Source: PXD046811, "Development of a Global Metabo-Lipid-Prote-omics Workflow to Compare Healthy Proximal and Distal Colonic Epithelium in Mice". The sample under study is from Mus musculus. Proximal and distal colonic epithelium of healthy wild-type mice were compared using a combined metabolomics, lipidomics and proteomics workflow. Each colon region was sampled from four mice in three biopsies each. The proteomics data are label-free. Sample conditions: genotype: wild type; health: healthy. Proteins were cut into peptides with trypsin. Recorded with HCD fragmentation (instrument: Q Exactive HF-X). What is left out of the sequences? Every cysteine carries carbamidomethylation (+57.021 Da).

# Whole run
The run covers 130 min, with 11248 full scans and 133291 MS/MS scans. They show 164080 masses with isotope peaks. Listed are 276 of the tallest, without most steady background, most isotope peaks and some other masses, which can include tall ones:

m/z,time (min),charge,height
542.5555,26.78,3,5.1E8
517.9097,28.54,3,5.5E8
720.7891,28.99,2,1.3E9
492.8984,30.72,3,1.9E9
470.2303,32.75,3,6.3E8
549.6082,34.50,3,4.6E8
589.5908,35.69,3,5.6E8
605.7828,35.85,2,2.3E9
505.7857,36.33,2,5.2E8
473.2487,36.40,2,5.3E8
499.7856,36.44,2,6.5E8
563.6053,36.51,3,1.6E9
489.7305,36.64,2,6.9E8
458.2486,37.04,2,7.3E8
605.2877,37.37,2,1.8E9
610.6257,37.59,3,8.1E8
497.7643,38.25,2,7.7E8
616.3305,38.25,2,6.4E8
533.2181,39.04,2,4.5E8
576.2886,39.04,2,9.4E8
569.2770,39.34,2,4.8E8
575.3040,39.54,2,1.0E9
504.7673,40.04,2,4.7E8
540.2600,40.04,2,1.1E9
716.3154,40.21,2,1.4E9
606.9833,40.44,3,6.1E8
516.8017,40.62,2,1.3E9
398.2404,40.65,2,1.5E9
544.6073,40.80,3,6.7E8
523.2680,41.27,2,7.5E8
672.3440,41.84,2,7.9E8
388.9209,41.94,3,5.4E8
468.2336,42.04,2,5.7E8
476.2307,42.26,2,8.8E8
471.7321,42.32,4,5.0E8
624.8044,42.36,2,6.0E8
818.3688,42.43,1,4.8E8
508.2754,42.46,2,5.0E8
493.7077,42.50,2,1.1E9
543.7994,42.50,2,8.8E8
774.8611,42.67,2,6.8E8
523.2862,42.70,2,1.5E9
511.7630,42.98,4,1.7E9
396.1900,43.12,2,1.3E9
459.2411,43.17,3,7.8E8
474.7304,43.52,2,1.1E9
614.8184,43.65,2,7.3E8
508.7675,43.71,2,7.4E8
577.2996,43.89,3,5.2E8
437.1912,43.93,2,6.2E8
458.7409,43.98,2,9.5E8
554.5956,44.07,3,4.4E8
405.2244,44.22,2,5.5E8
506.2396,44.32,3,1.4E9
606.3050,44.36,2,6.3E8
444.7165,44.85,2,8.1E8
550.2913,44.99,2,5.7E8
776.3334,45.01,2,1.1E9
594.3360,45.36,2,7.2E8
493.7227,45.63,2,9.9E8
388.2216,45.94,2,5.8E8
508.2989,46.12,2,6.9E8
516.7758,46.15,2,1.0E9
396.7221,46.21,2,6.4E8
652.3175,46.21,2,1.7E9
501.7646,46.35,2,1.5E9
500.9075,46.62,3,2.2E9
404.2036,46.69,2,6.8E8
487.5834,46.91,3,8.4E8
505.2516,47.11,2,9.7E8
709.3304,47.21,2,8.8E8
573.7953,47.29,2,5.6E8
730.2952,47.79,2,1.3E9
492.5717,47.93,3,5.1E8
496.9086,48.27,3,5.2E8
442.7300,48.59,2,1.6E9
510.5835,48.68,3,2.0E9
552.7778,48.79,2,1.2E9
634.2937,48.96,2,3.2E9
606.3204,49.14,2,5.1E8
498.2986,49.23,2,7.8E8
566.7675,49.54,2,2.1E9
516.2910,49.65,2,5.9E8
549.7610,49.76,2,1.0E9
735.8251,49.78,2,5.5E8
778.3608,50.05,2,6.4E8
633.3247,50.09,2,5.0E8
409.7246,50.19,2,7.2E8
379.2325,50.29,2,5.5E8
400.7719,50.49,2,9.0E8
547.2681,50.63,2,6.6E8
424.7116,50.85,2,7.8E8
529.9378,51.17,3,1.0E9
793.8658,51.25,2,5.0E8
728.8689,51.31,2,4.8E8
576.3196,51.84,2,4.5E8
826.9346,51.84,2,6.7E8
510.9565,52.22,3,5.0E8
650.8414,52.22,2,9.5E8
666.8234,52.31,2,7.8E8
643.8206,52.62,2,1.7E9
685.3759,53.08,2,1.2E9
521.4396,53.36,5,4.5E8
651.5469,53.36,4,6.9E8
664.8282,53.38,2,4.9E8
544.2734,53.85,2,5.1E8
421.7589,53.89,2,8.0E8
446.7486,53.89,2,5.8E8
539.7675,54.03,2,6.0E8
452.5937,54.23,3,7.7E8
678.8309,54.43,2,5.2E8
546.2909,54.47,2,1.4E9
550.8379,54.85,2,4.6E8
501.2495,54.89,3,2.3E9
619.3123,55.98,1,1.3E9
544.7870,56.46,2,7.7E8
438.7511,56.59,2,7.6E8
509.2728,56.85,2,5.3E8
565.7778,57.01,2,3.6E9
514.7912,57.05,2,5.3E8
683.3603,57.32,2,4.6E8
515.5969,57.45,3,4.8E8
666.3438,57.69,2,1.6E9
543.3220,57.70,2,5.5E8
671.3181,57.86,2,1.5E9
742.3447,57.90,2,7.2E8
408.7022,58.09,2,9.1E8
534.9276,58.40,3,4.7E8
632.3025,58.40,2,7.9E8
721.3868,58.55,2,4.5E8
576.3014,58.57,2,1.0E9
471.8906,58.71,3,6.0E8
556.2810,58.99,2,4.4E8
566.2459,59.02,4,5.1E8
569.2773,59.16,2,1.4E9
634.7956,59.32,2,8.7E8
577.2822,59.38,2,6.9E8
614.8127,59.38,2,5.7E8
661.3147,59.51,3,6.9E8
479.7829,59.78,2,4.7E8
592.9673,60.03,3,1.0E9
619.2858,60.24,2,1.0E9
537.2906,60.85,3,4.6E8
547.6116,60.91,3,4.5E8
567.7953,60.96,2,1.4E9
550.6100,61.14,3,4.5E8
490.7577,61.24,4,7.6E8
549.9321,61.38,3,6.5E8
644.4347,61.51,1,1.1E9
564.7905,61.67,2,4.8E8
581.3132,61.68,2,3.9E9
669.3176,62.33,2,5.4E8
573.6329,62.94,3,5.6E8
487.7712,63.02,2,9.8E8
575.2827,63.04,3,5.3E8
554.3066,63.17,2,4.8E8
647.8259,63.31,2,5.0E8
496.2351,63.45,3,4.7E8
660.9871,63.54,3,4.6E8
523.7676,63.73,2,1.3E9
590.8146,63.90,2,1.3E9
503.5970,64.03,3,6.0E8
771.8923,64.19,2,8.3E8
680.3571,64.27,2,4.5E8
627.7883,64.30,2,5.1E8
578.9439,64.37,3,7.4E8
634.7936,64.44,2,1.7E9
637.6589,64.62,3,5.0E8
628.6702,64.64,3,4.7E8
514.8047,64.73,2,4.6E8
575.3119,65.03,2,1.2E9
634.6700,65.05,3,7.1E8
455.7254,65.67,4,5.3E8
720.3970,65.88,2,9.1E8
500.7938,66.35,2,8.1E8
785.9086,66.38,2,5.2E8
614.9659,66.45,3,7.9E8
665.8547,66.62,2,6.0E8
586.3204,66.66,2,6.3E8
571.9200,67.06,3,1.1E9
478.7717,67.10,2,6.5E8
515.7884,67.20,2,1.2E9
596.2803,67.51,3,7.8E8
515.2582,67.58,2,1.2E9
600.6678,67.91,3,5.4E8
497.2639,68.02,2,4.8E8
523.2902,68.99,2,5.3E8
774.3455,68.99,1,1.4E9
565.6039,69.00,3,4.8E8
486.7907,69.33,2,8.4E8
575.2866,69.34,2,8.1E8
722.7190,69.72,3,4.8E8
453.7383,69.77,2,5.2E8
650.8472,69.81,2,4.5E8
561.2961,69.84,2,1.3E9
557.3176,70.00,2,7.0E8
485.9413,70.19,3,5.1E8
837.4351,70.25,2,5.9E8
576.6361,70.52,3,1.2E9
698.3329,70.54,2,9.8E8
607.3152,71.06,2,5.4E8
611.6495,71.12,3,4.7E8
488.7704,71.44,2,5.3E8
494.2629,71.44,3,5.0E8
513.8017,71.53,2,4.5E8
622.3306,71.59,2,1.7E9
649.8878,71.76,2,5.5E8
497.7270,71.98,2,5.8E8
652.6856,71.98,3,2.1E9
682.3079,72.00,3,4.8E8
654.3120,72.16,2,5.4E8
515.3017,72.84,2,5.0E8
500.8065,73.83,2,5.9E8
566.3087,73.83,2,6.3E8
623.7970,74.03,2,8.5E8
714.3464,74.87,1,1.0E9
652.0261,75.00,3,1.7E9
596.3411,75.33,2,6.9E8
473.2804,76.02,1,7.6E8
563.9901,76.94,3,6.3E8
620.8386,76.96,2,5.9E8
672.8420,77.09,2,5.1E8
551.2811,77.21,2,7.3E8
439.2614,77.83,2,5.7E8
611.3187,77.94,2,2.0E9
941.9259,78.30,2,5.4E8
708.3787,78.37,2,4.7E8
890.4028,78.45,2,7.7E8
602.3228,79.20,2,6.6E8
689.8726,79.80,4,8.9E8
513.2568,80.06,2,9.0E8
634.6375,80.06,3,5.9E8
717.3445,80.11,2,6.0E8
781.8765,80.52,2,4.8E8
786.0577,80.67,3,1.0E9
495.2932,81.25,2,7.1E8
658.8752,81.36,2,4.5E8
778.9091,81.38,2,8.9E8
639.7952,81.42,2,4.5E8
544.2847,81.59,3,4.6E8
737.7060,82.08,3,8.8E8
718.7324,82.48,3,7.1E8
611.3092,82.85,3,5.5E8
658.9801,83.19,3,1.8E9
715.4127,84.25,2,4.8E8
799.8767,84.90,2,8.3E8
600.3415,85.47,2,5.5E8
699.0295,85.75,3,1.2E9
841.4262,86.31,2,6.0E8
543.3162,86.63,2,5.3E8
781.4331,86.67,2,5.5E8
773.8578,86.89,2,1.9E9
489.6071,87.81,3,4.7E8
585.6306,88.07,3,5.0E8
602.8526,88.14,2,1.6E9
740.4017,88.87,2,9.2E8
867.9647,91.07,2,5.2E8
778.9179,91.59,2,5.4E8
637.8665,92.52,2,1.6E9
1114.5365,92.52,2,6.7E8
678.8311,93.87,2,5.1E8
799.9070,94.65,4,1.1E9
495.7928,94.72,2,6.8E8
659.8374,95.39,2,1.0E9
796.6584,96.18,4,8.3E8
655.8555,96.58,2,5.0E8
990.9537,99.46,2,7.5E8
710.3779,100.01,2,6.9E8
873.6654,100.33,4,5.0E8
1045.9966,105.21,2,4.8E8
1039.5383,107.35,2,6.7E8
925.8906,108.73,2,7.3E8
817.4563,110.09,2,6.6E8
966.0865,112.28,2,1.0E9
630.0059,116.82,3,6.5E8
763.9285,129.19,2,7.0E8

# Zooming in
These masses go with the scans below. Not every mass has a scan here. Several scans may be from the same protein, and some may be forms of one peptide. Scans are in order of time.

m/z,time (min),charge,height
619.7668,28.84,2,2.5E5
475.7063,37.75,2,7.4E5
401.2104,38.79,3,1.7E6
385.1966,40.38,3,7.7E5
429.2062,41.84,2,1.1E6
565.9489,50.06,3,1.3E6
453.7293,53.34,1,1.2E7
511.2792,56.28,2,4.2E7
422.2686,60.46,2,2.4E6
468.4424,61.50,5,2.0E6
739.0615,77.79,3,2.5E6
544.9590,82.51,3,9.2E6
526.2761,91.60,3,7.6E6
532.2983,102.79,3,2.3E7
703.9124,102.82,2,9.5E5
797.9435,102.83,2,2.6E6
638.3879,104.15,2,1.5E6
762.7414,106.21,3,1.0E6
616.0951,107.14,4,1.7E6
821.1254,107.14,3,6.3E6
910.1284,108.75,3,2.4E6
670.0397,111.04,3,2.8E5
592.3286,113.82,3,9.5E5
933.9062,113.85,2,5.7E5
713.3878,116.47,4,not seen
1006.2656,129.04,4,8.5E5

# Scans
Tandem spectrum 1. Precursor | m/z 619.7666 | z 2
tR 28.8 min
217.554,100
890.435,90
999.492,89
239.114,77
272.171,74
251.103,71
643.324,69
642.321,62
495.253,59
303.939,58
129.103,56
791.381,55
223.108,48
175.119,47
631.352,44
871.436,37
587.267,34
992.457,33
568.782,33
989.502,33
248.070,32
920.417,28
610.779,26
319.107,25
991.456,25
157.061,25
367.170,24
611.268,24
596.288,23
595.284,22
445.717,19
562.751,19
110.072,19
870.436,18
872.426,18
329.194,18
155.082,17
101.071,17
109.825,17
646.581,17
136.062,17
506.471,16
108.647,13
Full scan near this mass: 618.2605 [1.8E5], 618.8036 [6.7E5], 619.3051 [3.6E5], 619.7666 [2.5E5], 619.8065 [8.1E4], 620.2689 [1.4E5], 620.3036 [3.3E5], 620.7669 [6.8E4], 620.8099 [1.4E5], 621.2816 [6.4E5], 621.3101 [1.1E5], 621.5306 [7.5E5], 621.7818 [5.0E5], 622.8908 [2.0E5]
Ranking:
* CSAECGTGIQR, 99%
What each peak is:
| m/z | ion |
|---|---|
| 175.12 | y1 |
| 631.35 | y6 |
| 791.38 | y7 |
| 920.42 | y8 |
| 991.46 | y9 |
| 248.07 | b2 |
| 319.11 | b3 |
| 101.07 | imm. Q |
Looks chimeric with: THQEVPSEPGR, charge 2, m/z 618.80; its peaks: b2 239.11, y3 329.19, b3 367.17, b5 595.28, y6 642.32, y8 870.44

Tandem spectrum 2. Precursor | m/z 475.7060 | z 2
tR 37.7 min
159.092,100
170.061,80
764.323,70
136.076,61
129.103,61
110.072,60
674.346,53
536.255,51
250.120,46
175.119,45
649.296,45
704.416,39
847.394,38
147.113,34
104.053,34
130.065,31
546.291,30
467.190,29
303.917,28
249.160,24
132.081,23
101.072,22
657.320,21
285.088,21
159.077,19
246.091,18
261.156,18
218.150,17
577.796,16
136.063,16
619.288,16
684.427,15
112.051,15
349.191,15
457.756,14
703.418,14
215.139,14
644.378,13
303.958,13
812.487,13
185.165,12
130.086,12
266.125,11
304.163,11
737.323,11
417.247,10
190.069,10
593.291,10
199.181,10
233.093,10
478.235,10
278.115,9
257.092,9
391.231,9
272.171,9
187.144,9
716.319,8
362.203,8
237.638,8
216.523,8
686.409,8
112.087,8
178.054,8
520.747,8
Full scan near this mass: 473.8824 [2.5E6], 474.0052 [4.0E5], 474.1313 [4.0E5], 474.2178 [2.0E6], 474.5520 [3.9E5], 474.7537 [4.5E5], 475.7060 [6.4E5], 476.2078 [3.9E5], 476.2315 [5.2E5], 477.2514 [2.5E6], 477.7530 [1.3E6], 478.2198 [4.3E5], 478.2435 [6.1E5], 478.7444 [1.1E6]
Ranking:
* WDGNEMAK, 99%
What each peak is:
| m/z | ion |
|---|---|
| 147.11 | y1 |
| 218.15 | y2 |
| 349.19 | y3 |
| 478.24 | y4 |
| 649.30 | y6 |
| 764.32 | y7 |
| 129.10 | y1-H2O |
| 130.09 | y1-NH3 |
| 467.19 | precursor-NH3^2 |
| 104.05 | imm. M |
| 159.09 | imm. W |

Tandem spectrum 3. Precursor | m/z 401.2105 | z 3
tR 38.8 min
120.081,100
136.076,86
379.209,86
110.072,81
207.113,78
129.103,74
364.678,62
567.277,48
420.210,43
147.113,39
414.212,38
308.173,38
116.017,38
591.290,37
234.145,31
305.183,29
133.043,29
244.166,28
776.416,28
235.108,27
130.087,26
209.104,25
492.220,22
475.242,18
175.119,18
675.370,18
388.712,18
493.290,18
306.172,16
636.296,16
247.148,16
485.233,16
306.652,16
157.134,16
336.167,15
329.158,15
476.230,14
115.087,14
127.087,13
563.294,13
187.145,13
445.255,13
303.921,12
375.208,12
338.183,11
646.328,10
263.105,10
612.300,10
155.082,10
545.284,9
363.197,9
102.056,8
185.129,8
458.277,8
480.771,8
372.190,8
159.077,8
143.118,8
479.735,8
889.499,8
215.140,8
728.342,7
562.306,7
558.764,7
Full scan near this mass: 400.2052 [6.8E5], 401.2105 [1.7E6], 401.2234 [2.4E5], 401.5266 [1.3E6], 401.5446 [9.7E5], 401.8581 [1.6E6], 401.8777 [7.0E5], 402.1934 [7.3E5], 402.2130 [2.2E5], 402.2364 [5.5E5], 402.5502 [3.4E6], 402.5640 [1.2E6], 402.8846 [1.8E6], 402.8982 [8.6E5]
Ranking:
* RGDYVHVMPK, 99%
What each peak is:
| m/z | ion |
|---|---|
| 147.11 | y1 |
| 244.17 | y2 |
| 375.21 | y3 |
| 306.17 | y5^2 |
| 329.16 | b3 |
| 492.22 | b4 |
| 591.29 | b5 |
| 728.34 | b6 |
| 364.68 | b6^2 |
| 414.21 | b7^2 |
| 479.74 | b8^2 |
| 129.10 | y1-H2O |
| 130.09 | y1-NH3 |
| 563.29 | a5 |
| 110.07 | imm. H |
| 136.08 | imm. Y |
Looks chimeric with: AHVAPCFDASK, charge 3, m/z 401.53; its peaks: b2 209.10, y2 234.15, y3 305.18, b3 308.17, b4 379.21, y4 420.21, y5 567.28, b6 636.30

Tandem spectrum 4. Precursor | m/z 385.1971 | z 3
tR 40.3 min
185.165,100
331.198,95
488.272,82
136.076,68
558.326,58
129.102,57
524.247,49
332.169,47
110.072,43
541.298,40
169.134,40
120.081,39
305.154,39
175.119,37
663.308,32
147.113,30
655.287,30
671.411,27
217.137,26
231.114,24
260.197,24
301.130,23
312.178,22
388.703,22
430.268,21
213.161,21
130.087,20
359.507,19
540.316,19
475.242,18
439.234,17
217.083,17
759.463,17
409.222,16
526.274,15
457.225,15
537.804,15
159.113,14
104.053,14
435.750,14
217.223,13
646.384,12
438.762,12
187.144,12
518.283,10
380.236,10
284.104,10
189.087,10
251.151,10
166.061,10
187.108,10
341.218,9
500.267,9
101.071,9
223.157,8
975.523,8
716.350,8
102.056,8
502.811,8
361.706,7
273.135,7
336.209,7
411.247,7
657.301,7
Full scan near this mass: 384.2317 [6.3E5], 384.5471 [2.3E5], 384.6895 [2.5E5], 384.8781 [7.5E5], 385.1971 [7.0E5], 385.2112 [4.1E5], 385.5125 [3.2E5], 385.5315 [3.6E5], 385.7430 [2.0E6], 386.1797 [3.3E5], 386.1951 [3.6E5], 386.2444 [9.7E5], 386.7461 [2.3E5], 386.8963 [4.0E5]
Ranking:
* EFTLHDHVR, 90%
What each peak is:
| m/z | ion |
|---|---|
| 175.12 | y1 |
| 411.25 | y3 |
| 526.27 | y4 |
| 332.17 | y5^2 |
| 439.23 | y7^2 |
| 102.06 | a1 |
| 110.07 | imm. H |
| 120.08 | imm. F |
Looks chimeric with: VIQVPSK, charge 2, m/z 385.74; its peaks: y1 147.11, b2 213.16, y3 331.20, b3 341.22, y4 430.27, y5 558.33, y6 671.41

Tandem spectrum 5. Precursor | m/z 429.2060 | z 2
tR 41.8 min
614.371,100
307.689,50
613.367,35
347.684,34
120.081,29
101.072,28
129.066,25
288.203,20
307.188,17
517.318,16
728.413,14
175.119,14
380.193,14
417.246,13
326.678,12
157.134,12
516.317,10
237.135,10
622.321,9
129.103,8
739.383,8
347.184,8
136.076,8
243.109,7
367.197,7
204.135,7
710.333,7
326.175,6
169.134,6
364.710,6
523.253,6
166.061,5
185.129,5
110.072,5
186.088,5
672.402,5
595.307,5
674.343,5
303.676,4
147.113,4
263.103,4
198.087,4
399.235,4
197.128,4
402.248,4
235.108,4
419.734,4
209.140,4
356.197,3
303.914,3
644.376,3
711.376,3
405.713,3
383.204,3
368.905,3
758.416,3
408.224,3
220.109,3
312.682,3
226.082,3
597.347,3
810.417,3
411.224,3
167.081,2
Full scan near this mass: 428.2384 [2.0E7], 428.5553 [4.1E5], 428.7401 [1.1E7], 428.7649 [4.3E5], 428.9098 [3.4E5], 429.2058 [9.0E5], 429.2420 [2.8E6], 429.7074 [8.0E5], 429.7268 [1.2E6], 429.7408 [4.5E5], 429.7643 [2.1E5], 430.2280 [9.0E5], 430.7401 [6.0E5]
Ranking:
* FDEVYGK, 90%
What each peak is:
| m/z | ion |
|---|---|
| 147.11 | y1 |
| 204.14 | y2 |
| 367.20 | y3 |
| 595.31 | y5 |
| 710.33 | y6 |
| 263.10 | b2 |
| 129.10 | y1-H2O |
| 235.11 | a2 |
| 120.08 | imm. F |
| 136.08 | imm. Y |

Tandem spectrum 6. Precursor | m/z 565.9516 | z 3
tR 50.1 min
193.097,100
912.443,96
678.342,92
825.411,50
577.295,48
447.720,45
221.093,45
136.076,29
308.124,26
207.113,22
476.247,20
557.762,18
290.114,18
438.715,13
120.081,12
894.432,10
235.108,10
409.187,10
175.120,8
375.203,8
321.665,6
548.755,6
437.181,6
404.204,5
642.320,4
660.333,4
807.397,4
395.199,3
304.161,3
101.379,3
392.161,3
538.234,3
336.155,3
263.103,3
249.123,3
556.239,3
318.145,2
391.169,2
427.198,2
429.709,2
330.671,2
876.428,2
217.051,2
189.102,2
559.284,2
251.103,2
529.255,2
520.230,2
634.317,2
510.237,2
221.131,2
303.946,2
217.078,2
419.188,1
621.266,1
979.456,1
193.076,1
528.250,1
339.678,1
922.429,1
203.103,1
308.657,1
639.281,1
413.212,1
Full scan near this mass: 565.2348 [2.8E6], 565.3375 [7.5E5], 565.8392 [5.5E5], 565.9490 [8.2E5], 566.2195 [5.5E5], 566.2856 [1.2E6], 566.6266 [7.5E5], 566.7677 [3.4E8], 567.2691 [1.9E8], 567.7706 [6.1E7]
Ranking: unidentified
Several fragments fit a peptide of similar m/z: GYSFTTTAER, charge 2, m/z 566.77; its peaks: y1 175.12, b2 221.09, y2 304.16, b3 308.12, y4 476.25, b5 556.24, y5 577.30, y6 678.34, y7 825.41, y8 912.44

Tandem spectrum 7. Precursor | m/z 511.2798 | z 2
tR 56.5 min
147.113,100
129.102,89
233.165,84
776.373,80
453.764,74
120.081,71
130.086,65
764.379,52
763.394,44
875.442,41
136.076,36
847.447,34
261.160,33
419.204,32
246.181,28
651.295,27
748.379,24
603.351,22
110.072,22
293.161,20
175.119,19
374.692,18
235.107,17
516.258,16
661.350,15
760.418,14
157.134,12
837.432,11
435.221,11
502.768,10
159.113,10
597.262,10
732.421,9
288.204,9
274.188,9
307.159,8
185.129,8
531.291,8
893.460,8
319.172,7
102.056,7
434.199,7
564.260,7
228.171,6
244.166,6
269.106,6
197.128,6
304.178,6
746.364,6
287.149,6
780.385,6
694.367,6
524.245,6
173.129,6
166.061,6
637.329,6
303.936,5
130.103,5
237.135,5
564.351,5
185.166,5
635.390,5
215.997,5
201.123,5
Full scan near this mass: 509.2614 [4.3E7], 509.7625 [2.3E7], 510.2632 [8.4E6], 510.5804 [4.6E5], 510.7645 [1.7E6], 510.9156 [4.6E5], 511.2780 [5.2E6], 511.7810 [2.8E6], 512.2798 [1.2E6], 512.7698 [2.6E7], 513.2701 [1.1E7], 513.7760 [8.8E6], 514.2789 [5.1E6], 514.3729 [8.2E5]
Ranking:
* DFRPPYVK, 99%
What each peak is:
| m/z | ion |
|---|---|
| 147.11 | y1 |
| 246.18 | y2 |
| 603.35 | y5 |
| 453.76 | y7^2 |
| 419.20 | b3 |
| 516.26 | b4 |
| 307.16 | b5^2 |
| 776.37 | b6 |
| 875.44 | b7 |
| 129.10 | y1-H2O |
| 130.09 | y1-NH3 |
| 228.17 | y2-H2O |
| 235.11 | a2 |
| 748.38 | a6 |
| 847.45 | a7 |
| 502.77 | precursor-NH3^2 |
| 304.18 | internal-FR |
| 120.08 | imm. F |
| 136.08 | imm. Y |

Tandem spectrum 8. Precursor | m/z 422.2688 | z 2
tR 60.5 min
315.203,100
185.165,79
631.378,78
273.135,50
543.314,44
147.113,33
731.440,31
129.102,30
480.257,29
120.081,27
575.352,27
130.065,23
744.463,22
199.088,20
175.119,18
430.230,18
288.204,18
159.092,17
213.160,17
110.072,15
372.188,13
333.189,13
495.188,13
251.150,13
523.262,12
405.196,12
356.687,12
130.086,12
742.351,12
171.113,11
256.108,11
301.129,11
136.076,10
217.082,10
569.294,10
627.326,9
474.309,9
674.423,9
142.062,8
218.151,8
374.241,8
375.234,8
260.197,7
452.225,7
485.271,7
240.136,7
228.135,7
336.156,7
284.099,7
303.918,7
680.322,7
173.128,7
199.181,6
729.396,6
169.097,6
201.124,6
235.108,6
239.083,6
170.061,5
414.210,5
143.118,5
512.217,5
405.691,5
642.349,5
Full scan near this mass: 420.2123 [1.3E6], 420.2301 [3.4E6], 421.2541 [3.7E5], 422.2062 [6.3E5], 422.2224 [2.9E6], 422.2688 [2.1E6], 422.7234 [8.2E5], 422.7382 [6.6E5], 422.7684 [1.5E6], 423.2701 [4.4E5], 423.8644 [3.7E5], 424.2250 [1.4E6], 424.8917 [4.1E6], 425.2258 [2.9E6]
Ranking:
* VLGSINIK, 99%
What each peak is:
| m/z | ion |
|---|---|
| 147.11 | y1 |
| 260.20 | y2 |
| 374.24 | y3 |
| 631.38 | y6 |
| 744.46 | y7 |
| 213.16 | b2 |
| 129.10 | y1-H2O |
| 130.09 | y1-NH3 |
| 185.17 | a2 |
| 372.19 | internal-GSIN |
Looks chimeric with: IGVTVLSR, charge 2, m/z 422.77; its peaks: b2 171.11, y1 175.12, y3 375.23, y5 575.35, y6 674.42, y7 731.44

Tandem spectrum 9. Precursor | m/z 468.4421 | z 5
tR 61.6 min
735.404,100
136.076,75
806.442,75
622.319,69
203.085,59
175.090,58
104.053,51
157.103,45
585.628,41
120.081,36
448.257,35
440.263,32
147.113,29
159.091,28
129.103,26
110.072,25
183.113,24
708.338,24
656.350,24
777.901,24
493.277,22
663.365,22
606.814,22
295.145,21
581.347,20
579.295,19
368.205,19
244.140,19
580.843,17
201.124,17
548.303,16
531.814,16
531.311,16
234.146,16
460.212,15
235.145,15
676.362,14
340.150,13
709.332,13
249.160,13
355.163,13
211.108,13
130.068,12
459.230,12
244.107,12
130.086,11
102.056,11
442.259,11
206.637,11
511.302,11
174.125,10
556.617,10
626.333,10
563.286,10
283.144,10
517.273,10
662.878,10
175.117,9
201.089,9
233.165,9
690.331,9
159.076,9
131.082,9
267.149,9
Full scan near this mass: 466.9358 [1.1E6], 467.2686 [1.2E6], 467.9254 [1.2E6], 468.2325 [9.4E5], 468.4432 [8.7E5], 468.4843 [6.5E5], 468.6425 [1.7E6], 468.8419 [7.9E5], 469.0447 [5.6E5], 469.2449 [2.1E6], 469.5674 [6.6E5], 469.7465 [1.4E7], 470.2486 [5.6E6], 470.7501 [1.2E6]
Ranking:
* RSPVADSAGWVDVDKETLQHK, 90%
What each peak is:
| m/z | ion |
|---|---|
| 147.11 | y1 |
| 442.26 | y7^2 |
| 606.81 | y10^2 |
| 656.35 | y11^2 |
| 777.90 | y13^2 |
| 244.14 | b2 |
| 440.26 | b4 |
| 511.30 | b5 |
| 626.33 | b6 |
| 129.10 | y1-H2O |
| 130.09 | y1-NH3 |
| 267.15 | y2-NH3 |
| 102.06 | imm. E |
| 110.07 | imm. H |
| 159.09 | imm. W |

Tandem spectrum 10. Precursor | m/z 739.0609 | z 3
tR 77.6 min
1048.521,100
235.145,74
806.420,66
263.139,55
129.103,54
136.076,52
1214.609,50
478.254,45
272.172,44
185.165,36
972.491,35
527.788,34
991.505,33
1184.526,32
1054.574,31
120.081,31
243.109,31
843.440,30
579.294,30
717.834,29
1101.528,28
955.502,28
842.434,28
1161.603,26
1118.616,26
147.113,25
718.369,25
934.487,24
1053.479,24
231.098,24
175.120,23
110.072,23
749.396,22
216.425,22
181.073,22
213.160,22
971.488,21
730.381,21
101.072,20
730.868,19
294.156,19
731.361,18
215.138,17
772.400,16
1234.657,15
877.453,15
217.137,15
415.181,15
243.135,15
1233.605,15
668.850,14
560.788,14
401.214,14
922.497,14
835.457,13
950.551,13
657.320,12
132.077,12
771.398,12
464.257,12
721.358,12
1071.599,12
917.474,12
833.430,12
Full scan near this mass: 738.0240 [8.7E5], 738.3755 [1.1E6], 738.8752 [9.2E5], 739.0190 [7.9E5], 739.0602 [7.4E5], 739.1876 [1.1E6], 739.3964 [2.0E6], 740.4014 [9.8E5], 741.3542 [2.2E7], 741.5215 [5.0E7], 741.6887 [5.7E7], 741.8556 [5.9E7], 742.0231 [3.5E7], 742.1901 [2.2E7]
Ranking:
* AKNHYEVLVLGGGAGGITMATR, 90%
What each peak is:
| m/z | ion |
|---|---|
| 175.12 | y1 |
| 579.29 | y5 |
| 749.40 | y7 |
| 806.42 | y8 |
| 877.45 | y9 |
| 934.49 | y10 |
| 991.51 | y11 |
| 1048.52 | y12 |
| 1161.60 | y13 |
| 955.50 | b8 |
| 478.25 | b8^2 |
| 1054.57 | b9 |
| 527.79 | b9^2 |
| 243.11 | internal-GGGA |
| 110.07 | imm. H |
| 136.08 | imm. Y |

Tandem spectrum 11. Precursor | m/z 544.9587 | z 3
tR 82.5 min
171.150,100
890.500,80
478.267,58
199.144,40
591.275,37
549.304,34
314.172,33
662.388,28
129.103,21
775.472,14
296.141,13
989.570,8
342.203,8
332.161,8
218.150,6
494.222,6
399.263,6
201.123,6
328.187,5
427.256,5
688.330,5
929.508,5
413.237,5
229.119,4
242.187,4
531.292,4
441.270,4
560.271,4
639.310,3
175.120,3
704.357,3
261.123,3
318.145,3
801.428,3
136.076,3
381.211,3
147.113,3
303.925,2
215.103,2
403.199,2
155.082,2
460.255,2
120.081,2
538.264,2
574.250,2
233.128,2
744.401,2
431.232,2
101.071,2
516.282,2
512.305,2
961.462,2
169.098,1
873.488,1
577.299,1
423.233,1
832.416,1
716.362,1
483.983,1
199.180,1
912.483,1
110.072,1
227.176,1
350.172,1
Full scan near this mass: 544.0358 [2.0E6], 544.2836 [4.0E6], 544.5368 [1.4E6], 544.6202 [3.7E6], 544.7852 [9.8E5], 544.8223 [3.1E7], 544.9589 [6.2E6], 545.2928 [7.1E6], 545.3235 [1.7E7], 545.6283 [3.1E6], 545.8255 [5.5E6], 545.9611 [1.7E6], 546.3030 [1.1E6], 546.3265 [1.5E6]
Ranking:
* LKPGYLEQLPGMMR, 90%
What each peak is:
| m/z | ion |
|---|---|
| 175.12 | y1 |
| 494.22 | y4 |
| 591.28 | y5 |
| 296.14 | y5^2 |
| 704.36 | y6 |
| 832.42 | y7 |
| 961.46 | y8 |
| 242.19 | b2 |
| 929.51 | b8 |
| 574.25 | y5-NH3 |
| 639.31 | y11-NH3^2 |
| 912.48 | b8-NH3 |
| 101.07 | imm. Q |
| 136.08 | imm. Y |
Looks chimeric with: VVDLLAPYAK, charge 2, m/z 544.82; its peaks: y1 147.11, b2 199.14, y2 218.15, b3 314.17, y3 381.21, b4 427.26, y4 478.27, y5 549.30, y6 662.39, y7 775.47, y8 890.50, y9 989.57

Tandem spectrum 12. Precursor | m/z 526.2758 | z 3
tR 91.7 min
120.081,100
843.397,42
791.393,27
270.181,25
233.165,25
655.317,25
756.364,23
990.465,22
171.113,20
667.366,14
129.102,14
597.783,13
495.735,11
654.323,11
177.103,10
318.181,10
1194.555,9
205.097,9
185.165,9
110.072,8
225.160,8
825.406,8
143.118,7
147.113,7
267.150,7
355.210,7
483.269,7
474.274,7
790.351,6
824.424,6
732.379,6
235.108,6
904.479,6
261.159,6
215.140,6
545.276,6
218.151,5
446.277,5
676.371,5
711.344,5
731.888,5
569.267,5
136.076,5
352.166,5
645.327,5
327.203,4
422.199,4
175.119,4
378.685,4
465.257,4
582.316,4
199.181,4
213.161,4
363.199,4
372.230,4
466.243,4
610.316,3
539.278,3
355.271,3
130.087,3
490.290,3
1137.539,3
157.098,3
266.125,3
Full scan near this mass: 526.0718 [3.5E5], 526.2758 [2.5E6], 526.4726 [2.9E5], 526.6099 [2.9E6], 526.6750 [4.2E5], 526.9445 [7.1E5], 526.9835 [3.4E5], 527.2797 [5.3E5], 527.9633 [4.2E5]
Ranking:
* LGVLGFFSTGDQHAK, 99%
What each peak is:
| m/z | ion |
|---|---|
| 147.11 | y1 |
| 218.15 | y2 |
| 355.21 | y3 |
| 483.27 | y4 |
| 655.32 | y6 |
| 756.36 | y7 |
| 378.69 | y7^2 |
| 843.40 | y8 |
| 422.20 | y8^2 |
| 990.47 | y9 |
| 495.74 | y9^2 |
| 1137.54 | y10 |
| 569.27 | y10^2 |
| 1194.56 | y11 |
| 597.78 | y11^2 |
| 654.32 | y12^2 |
| 171.11 | b2 |
| 270.18 | b3 |
| 129.10 | y1-H2O |
| 130.09 | y1-NH3 |
| 465.26 | y4-H2O |
| 466.24 | y4-NH3 |
| 143.12 | a2 |
| 157.10 | internal-GV |
| 177.10 | internal-GF-CO |
| 185.17 | internal-VL-CO |
| 205.10 | internal-GF |
| 213.16 | internal-VL |
| 235.11 | internal-FS |
| 266.13 | internal-QH |
| 318.18 | internal-LGF |
| 327.20 | internal-GVLG |
| 352.17 | internal-GFF |
| 110.07 | imm. H |
| 120.08 | imm. F |

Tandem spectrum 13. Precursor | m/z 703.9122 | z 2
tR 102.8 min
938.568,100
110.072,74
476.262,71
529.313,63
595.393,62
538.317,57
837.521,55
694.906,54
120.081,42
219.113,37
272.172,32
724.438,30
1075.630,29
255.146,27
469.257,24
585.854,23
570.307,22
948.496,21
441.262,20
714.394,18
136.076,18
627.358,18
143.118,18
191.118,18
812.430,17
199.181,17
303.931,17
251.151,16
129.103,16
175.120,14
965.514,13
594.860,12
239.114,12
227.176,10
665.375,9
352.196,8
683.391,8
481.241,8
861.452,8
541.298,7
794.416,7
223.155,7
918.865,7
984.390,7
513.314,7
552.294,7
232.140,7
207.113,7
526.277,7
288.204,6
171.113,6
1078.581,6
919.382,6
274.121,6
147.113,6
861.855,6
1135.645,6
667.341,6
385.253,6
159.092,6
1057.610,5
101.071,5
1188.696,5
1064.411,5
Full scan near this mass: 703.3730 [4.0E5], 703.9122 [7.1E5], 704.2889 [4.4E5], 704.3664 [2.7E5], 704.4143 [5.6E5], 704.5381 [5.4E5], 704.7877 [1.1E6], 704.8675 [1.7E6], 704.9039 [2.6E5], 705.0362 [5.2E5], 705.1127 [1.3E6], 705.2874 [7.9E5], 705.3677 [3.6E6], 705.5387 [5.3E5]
Ranking:
* AFLHTLEPLIPR, 99%
What each peak is:
| m/z | ion |
|---|---|
| 175.12 | y1 |
| 272.17 | y2 |
| 385.25 | y3 |
| 595.39 | y5 |
| 724.44 | y6 |
| 837.52 | y7 |
| 938.57 | y8 |
| 1075.63 | y9 |
| 538.32 | y9^2 |
| 594.86 | y10^2 |
| 219.11 | b2 |
| 469.26 | b4 |
| 570.31 | b5 |
| 683.39 | b6 |
| 812.43 | b7 |
| 1135.65 | b10 |
| 255.15 | y2-NH3 |
| 1057.61 | y9-H2O |
| 529.31 | y9-H2O^2 |
| 585.85 | y10-H2O^2 |
| 552.29 | b5-H2O |
| 665.38 | b6-H2O |
| 794.42 | b7-H2O |
| 191.12 | a2 |
| 441.26 | a4 |
| 694.91 | precursor-H2O^2 |
| 199.18 | internal-LI-CO |
| 223.16 | internal-LH-CO |
| 227.18 | internal-LI |
| 239.11 | internal-HT |
| 251.15 | internal-LH |
| 352.20 | internal-LHT |
| 481.24 | internal-HTLE |
| 110.07 | imm. H |
| 120.08 | imm. F |

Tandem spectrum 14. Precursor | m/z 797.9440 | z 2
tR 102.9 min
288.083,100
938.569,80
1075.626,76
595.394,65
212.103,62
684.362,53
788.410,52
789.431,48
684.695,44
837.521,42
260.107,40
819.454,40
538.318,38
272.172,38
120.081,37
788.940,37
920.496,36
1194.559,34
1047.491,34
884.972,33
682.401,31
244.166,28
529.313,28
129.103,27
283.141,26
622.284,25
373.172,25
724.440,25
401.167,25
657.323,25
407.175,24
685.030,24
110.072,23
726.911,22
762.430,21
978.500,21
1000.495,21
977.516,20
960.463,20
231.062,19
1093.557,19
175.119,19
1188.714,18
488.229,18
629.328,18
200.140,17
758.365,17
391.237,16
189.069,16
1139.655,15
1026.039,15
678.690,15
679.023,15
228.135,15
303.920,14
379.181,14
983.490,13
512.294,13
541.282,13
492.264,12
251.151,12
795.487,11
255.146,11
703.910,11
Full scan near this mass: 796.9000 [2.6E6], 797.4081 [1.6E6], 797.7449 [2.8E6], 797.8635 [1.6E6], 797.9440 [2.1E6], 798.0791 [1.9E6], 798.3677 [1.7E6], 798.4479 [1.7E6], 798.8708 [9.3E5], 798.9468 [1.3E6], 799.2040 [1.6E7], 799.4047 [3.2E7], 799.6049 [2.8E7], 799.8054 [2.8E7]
Compared with scan 13, the neutral mass is about 188.06 Da heavier. The two peak together, so the shorter may have broken off the longer in the ion source. Recurring here: scan 13's y1, y2, y5, y6, y7, y8, y9 and y9^2. Moved by the same mass: that scan's b2 to 407.18 (b4 here), b4 to 657.32 (b6 here), b5 to 758.37 (b7 here), b7 to 1000.50 (b9 here).
Ranking:
* GMAFLHTLEPLIPR, 99%
What each peak is:
| m/z | ion |
|---|---|
| 175.12 | y1 |
| 272.17 | y2 |
| 595.39 | y5 |
| 724.44 | y6 |
| 837.52 | y7 |
| 938.57 | y8 |
| 1075.63 | y9 |
| 538.32 | y9^2 |
| 1188.71 | y10 |
| 703.91 | y12^2 |
| 189.07 | b2 |
| 260.11 | b3 |
| 407.18 | b4 |
| 657.32 | b6 |
| 758.37 | b7 |
| 1000.50 | b9 |
| 255.15 | y2-NH3 |
| 529.31 | y9-H2O^2 |
| 379.18 | a4 |
| 629.33 | a6 |
| 788.94 | precursor-H2O^2 |
| 789.43 | precursor-NH3^2 |
| 251.15 | internal-LH |
| 110.07 | imm. H |
| 120.08 | imm. F |

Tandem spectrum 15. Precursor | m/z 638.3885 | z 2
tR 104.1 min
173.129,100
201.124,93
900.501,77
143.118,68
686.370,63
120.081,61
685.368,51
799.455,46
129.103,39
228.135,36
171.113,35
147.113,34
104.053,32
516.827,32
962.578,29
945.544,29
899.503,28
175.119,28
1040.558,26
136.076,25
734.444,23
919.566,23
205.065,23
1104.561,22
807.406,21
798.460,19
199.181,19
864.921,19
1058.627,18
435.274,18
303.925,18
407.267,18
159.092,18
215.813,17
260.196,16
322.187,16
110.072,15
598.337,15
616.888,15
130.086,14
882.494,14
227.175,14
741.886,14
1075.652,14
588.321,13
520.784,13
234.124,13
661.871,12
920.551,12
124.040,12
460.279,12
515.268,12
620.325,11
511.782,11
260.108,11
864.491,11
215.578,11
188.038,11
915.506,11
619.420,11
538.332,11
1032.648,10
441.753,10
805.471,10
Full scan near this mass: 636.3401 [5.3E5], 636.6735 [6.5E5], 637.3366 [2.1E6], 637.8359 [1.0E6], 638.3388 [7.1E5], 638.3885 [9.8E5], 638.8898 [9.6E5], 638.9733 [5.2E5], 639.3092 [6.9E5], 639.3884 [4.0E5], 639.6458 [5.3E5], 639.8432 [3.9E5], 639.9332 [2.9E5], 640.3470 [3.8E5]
Ranking: unknown

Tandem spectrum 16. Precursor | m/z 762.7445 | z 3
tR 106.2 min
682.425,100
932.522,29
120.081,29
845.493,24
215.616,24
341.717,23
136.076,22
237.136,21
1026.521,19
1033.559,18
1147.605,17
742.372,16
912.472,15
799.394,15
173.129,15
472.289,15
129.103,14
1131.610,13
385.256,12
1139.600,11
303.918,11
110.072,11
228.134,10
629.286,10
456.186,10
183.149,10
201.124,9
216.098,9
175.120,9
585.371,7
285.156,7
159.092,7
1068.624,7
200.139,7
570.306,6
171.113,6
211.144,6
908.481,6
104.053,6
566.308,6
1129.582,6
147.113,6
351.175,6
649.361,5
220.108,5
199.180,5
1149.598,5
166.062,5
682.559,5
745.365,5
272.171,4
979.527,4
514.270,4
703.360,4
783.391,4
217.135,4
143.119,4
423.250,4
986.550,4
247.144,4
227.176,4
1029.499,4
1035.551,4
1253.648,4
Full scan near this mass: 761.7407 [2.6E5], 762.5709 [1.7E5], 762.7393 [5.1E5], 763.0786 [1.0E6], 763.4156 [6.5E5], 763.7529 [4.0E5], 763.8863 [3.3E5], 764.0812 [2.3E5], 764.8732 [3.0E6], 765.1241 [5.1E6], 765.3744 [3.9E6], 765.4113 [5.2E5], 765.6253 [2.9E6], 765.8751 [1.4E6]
Ranking:
* VHNFMLGLNLNTSYPLSPLR, 99%
What each peak is:
| m/z | ion |
|---|---|
| 175.12 | y1 |
| 385.26 | y3 |
| 472.29 | y4 |
| 585.37 | y5 |
| 682.43 | y6 |
| 341.72 | y6^2 |
| 845.49 | y7 |
| 423.25 | y7^2 |
| 932.52 | y8 |
| 1033.56 | y9 |
| 1147.61 | y10 |
| 237.14 | b2 |
| 351.18 | b3 |
| 629.29 | b5 |
| 742.37 | b6 |
| 799.39 | b7 |
| 912.47 | b8 |
| 1026.52 | b9 |
| 1139.60 | b10 |
| 570.31 | b10^2 |
| 1253.65 | b11 |
| 228.13 | y4-NH3^2 |
| 143.12 | internal-LG-CO |
| 171.11 | internal-LG |
| 173.13 | internal-LS-CO |
| 183.15 | internal-PL-CO |
| 201.12 | internal-LS |
| 211.14 | internal-PL |
| 216.10 | internal-NT |
| 285.16 | internal-GLN |
| 104.05 | imm. M |
| 110.07 | imm. H |
| 120.08 | imm. F |
| 136.08 | imm. Y |

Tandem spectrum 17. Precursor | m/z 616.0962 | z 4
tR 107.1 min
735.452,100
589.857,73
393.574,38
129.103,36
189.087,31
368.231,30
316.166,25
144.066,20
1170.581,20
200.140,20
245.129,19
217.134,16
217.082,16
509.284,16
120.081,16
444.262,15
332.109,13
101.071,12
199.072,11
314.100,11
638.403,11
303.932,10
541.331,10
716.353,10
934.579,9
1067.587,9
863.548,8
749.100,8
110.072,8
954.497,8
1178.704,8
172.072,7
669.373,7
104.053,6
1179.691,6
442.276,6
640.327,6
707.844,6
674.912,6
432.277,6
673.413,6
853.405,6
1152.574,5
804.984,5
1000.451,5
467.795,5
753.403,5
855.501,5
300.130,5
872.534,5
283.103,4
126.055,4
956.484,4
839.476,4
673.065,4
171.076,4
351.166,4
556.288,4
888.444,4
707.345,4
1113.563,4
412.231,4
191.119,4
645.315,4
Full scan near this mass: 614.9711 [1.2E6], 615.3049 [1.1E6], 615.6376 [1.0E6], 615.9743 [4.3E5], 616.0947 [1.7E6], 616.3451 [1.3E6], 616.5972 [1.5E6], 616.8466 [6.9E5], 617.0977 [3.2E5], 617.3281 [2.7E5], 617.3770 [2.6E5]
Ranking:
* DTDIAVHTFLGIPFAKPPVGPLR, 99%
What each peak is:
| m/z | ion |
|---|---|
| 442.28 | y4 |
| 638.40 | y6 |
| 735.45 | y7 |
| 368.23 | y7^2 |
| 863.55 | y8 |
| 432.28 | y8^2 |
| 934.58 | y9 |
| 467.80 | y9^2 |
| 541.33 | y10^2 |
| 1178.70 | y11 |
| 589.86 | y11^2 |
| 393.57 | y11^3 |
| 674.91 | y13^2 |
| 804.98 | y15^2 |
| 855.50 | y16^2 |
| 673.07 | y19^3 |
| 749.10 | y21^3 |
| 217.08 | b2 |
| 332.11 | b3 |
| 853.41 | b8 |
| 1113.56 | b10 |
| 1170.58 | b11 |
| 199.07 | b2-H2O |
| 314.10 | b3-H2O |
| 1152.57 | b11-H2O |
| 189.09 | a2 |
| 200.14 | internal-AK |
| 217.13 | internal-PF-CO |
| 245.13 | internal-PF |
| 316.17 | internal-PFA |
| 444.26 | internal-PFAK |
| 110.07 | imm. H |
| 120.08 | imm. F |
Looks chimeric with: GNQLQEFAAMLMPHQK, charge 3, m/z 614.97; its peaks: b2 172.07, b3 300.13, y3 412.23, y4 509.28, y5 640.33

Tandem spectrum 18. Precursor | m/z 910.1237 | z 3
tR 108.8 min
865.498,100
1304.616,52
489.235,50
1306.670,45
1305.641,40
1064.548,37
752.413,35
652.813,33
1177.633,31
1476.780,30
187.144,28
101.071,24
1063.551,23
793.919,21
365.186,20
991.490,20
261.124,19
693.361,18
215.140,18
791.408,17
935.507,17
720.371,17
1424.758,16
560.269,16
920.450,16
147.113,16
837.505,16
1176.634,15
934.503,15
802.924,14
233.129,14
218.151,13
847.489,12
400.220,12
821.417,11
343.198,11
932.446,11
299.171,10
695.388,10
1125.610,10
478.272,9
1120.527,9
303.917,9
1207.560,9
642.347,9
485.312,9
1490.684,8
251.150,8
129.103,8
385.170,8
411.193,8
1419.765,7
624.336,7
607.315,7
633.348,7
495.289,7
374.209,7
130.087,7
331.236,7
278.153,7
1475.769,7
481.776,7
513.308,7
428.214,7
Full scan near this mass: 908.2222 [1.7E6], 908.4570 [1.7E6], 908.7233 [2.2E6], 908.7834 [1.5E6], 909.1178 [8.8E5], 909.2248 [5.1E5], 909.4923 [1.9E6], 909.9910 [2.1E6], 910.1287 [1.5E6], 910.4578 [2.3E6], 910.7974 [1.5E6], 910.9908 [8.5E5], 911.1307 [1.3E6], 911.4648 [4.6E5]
Ranking:
* HLLSLMGIPYLDAPSEAEASCAALAK, 90%
What each peak is:
| m/z | ion |
|---|---|
| 147.11 | y1 |
| 218.15 | y2 |
| 331.24 | y3 |
| 633.35 | y6 |
| 720.37 | y7 |
| 791.41 | y8 |
| 920.45 | y9 |
| 991.49 | y10 |
| 1120.53 | y11 |
| 1207.56 | y12 |
| 1304.62 | y13 |
| 652.81 | y13^2 |
| 1490.68 | y15 |
| 932.45 | y18^2 |
| 251.15 | b2 |
| 695.39 | b6 |
| 752.41 | b7 |
| 865.50 | b8 |
| 481.78 | b9^2 |
| 1125.61 | b10 |
| 1424.76 | b13 |
| 129.10 | y1-H2O |
| 130.09 | y1-NH3 |
| 847.49 | b8-H2O |
| 837.51 | a8 |
| 374.21 | internal-IPY |
| 385.17 | internal-APSE |
| 489.24 | internal-PYLD |
| 560.27 | internal-PYLDA |
Looks chimeric with: TLQGLEIELQSQLSMK, charge 2, m/z 909.49; its peaks: b2 215.14, y2 278.15, b3 343.20, y3 365.19, b4 400.22, y4 478.27, b6 642.35, y6 693.36, y7 821.42, y8 934.50, y9 1063.55, y10 1176.63, y13 1475.77

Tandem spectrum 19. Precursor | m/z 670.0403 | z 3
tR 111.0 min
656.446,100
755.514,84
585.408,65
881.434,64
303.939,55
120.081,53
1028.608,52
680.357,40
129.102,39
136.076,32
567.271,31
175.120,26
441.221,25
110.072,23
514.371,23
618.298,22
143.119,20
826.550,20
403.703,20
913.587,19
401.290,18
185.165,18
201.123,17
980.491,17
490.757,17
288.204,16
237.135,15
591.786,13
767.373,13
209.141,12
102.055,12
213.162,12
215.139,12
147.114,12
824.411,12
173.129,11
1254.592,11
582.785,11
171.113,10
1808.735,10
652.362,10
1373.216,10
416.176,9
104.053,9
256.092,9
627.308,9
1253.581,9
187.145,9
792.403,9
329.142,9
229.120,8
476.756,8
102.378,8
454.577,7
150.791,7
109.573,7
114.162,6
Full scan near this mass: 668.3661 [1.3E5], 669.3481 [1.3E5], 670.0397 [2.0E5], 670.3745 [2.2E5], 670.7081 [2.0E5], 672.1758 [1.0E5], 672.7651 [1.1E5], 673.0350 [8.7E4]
Ranking:
* HVVCALSGGVDSAVAALLLR, 99%
What each peak is:
| m/z | ion |
|---|---|
| 175.12 | y1 |
| 288.20 | y2 |
| 401.29 | y3 |
| 514.37 | y4 |
| 585.41 | y5 |
| 656.45 | y6 |
| 755.51 | y7 |
| 826.55 | y8 |
| 913.59 | y9 |
| 1028.61 | y10 |
| 237.14 | b2 |
| 567.27 | b5 |
| 680.36 | b6 |
| 824.41 | b8 |
| 881.43 | b9 |
| 441.22 | b9^2 |
| 980.49 | b10 |
| 490.76 | b10^2 |
| 591.79 | b12^2 |
| 1253.58 | b13 |
| 627.31 | b13^2 |
| 403.70 | b8-H2O^2 |
| 582.79 | b12-H2O^2 |
| 618.30 | b13-H2O^2 |
| 209.14 | a2 |
| 652.36 | a6 |
| 143.12 | internal-AV-CO |
| 171.11 | internal-AV |
| 173.13 | internal-LS-CO |
| 201.12 | internal-LS |
| 110.07 | imm. H |
| 1254.59 | b13 13C |

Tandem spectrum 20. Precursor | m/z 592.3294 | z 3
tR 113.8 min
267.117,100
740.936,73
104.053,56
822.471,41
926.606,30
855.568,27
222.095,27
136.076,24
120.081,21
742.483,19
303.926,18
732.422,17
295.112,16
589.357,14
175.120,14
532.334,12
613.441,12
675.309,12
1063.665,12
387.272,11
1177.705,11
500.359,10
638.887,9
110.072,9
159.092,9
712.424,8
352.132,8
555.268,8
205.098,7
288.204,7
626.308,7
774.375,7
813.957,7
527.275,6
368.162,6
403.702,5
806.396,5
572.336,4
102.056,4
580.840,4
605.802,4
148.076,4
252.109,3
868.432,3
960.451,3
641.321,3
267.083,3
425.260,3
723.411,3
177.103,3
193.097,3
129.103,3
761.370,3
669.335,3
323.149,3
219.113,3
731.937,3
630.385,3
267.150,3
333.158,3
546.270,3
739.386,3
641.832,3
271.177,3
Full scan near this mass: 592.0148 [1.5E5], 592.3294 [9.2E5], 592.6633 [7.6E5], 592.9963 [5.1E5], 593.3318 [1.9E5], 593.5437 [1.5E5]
Ranking:
* MYGFVNHALELLVIR, 99%
What each peak is:
| m/z | ion |
|---|---|
| 175.12 | y1 |
| 288.20 | y2 |
| 387.27 | y3 |
| 500.36 | y4 |
| 613.44 | y5 |
| 742.48 | y6 |
| 855.57 | y7 |
| 926.61 | y8 |
| 1063.67 | y9 |
| 532.33 | y9^2 |
| 1177.71 | y10 |
| 589.36 | y10^2 |
| 638.89 | y11^2 |
| 712.42 | y12^2 |
| 740.94 | y13^2 |
| 822.47 | y14^2 |
| 295.11 | b2 |
| 352.13 | b3 |
| 271.18 | y2-NH3 |
| 580.84 | y10-NH3^2 |
| 731.94 | y13-H2O^2 |
| 732.42 | y13-NH3^2 |
| 813.96 | y14-NH3^2 |
| 267.12 | a2 |
| 177.10 | internal-GF-CO |
| 205.10 | internal-GF |
| 252.11 | internal-NH |
| 323.15 | internal-NHA |
| 368.16 | internal-YGF |
| 102.06 | imm. E |
| 104.05 | imm. M |
| 110.07 | imm. H |
| 120.08 | imm. F |
| 136.08 | imm. Y |

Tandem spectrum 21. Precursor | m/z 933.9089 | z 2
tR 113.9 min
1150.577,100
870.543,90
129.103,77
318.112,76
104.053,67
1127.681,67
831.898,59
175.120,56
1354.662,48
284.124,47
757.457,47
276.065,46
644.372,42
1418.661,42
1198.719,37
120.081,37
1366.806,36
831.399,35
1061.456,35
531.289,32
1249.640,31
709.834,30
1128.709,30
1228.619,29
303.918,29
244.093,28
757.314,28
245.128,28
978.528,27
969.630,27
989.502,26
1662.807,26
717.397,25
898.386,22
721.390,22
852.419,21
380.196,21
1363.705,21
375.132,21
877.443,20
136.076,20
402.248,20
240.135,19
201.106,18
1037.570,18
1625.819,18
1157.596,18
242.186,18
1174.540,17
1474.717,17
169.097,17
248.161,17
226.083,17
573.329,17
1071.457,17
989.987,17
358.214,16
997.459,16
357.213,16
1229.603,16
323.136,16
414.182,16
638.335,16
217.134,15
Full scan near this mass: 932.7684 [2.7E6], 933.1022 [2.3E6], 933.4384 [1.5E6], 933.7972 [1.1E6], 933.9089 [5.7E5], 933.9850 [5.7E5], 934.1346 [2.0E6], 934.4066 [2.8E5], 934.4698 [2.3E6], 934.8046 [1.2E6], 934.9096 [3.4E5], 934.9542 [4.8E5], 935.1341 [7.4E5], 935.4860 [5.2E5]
Ranking:
* ADMMPFLYW(+31.99)NM(+15.99)MLR, 40%
What each peak is:
| m/z | ion |
|---|---|
| 175.12 | y1 |
| 898.39 | y6 |
| 1061.46 | y7 |
| 1174.54 | y8 |
| 1418.66 | y10 |
| 709.83 | y10^2 |
| 318.11 | b3 |
| 997.46 | y7-CH4SO |
| 1354.66 | y10-CH4SO |
| 358.21 | internal-PFL |
| 104.05 | imm. M |
| 120.08 | imm. F |
| 136.08 | imm. Y |

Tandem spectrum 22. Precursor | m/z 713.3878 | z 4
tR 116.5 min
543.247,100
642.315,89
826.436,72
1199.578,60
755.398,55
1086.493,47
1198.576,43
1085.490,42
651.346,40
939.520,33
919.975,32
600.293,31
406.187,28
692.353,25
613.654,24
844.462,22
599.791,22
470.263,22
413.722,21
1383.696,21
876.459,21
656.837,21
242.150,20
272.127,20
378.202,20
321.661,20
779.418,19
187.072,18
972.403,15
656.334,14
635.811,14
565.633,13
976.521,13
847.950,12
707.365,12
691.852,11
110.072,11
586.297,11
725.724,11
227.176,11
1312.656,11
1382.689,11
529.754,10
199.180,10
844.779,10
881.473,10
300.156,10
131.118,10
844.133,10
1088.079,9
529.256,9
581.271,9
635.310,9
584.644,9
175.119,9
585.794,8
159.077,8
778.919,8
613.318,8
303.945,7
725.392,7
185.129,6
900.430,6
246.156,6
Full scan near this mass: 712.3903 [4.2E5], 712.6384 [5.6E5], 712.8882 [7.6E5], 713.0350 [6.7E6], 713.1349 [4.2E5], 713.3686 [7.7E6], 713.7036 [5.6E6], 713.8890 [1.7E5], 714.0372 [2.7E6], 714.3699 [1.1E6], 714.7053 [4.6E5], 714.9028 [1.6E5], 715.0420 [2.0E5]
Ranking:
* EGLQDIVIGIIKTVAQ(+0.98)QIHGTEIDMK, 25%
* EGLQDIVIGIIKTVAQQIHGTEIDMK picked at isotope +1, 10%
What each peak is, taking the likeliest candidate:
| m/z | ion |
|---|---|
| 635.31 | y5 |
| 586.30 | y10^2 |
| 187.07 | b2 |
| 300.16 | b3 |
| 543.25 | b5 |
| 656.33 | b6 |
| 755.40 | b7 |
| 642.32 | y11-NH3^2 |
| 159.08 | a2 |
| 110.07 | imm. H |

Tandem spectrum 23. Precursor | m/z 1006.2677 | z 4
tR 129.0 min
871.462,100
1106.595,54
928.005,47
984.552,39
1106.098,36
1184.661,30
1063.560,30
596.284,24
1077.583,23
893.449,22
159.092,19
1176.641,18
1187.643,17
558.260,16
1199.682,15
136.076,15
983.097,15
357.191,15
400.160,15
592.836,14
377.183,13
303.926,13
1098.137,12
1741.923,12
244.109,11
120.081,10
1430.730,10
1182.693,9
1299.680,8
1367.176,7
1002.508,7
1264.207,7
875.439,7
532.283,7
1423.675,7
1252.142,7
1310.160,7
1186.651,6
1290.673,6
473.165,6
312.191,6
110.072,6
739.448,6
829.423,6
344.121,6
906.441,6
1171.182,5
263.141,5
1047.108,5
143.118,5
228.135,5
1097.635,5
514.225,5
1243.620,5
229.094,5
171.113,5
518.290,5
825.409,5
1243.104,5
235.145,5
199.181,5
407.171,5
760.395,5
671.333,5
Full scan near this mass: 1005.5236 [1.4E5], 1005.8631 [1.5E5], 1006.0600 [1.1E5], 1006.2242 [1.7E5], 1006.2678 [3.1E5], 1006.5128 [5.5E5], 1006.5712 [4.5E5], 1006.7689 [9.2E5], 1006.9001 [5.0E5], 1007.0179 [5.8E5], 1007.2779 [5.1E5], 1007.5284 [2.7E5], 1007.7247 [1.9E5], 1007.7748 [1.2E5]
Ranking:
* DFHPVPSIIGINNDEYGWILPTIMDPAQKIEEITR, 99%
What each peak is:
| m/z | ion |
|---|---|
| 518.29 | y4 |
| 1184.66 | y10 |
| 592.84 | y10^2 |
| 1299.68 | y11 |
| 1430.73 | y12 |
| 1741.92 | y15 |
| 871.46 | y15^2 |
| 928.01 | y16^2 |
| 984.55 | y17^2 |
| 1077.58 | y18^2 |
| 1106.10 | y19^2 |
| 1187.64 | y20^2 |
| 1252.14 | y21^2 |
| 400.16 | b3 |
| 596.28 | b5 |
| 893.45 | b8 |
| 1063.56 | b10 |
| 532.28 | b10^2 |
| 1176.64 | b11 |
| 1290.67 | b12 |
| 760.40 | b14^2 |
| 906.44 | b16^2 |
| 1243.62 | y21-NH3^2 |
| 875.44 | b8-H2O |
| 143.12 | internal-IG-CO |
| 171.11 | internal-IG |
| 228.14 | internal-IN |
| 229.09 | internal-NN |
| 244.11 | internal-GW |
| 312.19 | internal-LPT |
| 344.12 | internal-NND |
| 357.19 | internal-GWI |
| 407.17 | internal-YGW |
| 473.17 | internal-NNDE |
| 558.26 | internal-PTIMD |
| 110.07 | imm. H |
| 120.08 | imm. F |
| 136.08 | imm. Y |
| 159.09 | imm. W |
| 1106.60 | y19^2 13C |

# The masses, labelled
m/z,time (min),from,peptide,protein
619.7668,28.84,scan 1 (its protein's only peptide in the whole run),CSAECGTGIQR,Adamtsl4 (rests on one peptide)
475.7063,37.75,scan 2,WDGNEMAK,Babam2
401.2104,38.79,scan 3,RGDYVHVMPK,Fut2
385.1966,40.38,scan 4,EFTLHDHVR,Fut2 (or a close relative)
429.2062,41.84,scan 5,FDEVYGK,Ptcd2
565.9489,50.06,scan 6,unknown,-
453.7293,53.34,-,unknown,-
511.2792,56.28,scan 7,DFRPPYVK,Ces2e
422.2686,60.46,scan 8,VLGSINIK,Mcat
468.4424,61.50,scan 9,RSPVADSAGWVDVDKETLQHK,Sqor
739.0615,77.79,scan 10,AKNHYEVLVLGGGAGGITMATR,Sqor
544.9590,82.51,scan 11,LKPGYLEQLPGMMR,Gstm7
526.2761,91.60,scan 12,LGVLGFFSTGDQHAK,Ces2e
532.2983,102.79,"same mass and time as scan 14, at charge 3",GMAFLHTLEPLIPR,Ilk
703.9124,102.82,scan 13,AFLHTLEPLIPR,Ilk
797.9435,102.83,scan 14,GMAFLHTLEPLIPR,Ilk
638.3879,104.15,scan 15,unknown,-
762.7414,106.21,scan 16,VHNFMLGLNLNTSYPLSPLR,Pla2g4a
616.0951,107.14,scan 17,DTDIAVHTFLGIPFAKPPVGPLR,Ces2e
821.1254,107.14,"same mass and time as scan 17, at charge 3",DTDIAVHTFLGIPFAKPPVGPLR,Ces2e
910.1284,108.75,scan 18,HLLSLMGIPYLDAPSEAEASCAALAK,Fen1
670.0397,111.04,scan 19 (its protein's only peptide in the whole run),HVVCALSGGVDSAVAALLLR,Trmu (rests on one peptide)
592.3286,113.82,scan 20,MYGFVNHALELLVIR,Gucy1b1
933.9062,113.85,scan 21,ADMMPFLYW(+31.99)NM(+15.99)MLR (only a guess),"Sqor, if the peptide is right"
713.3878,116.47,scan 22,EGLQDIVIGIIKTVAQ(+0.98)QIHGTEIDMK (only a guess),"Gucy1b1, if the peptide is right"
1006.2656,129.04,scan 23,DFHPVPSIIGINNDEYGWILPTIMDPAQKIEEITR,Ces2e

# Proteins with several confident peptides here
- Scans 3 and 4: 2 peptides of Galactoside alpha-(1,2)-fucosyltransferase 2 (Fut2, Q9JL27). These scans cover residues 171-179 and 206-215 of its 347 residues. 1 of the peptides could also come from a close relative.
- Scans 7, 12, 17 and 23: 4 peptides of Pyrethroid hydrolase Ces2e (Ces2e, Q8BK48). These scans cover residues 50-72, 179-193, 331-365 and 447-454 of its 559 residues.
- Scans 9 and 10: 2 peptides of Sulfide:quinone oxidoreductase, mitochondrial (Sqor, Q9R112). These scans cover residues 40-61 and 306-326 of its 450 residues. Scan 21 may belong here too.
- Scans 13 and 14: 2 peptides of Scaffold protein ILK (Ilk, O55222). These scans cover residues 304-317 of its 452 residues.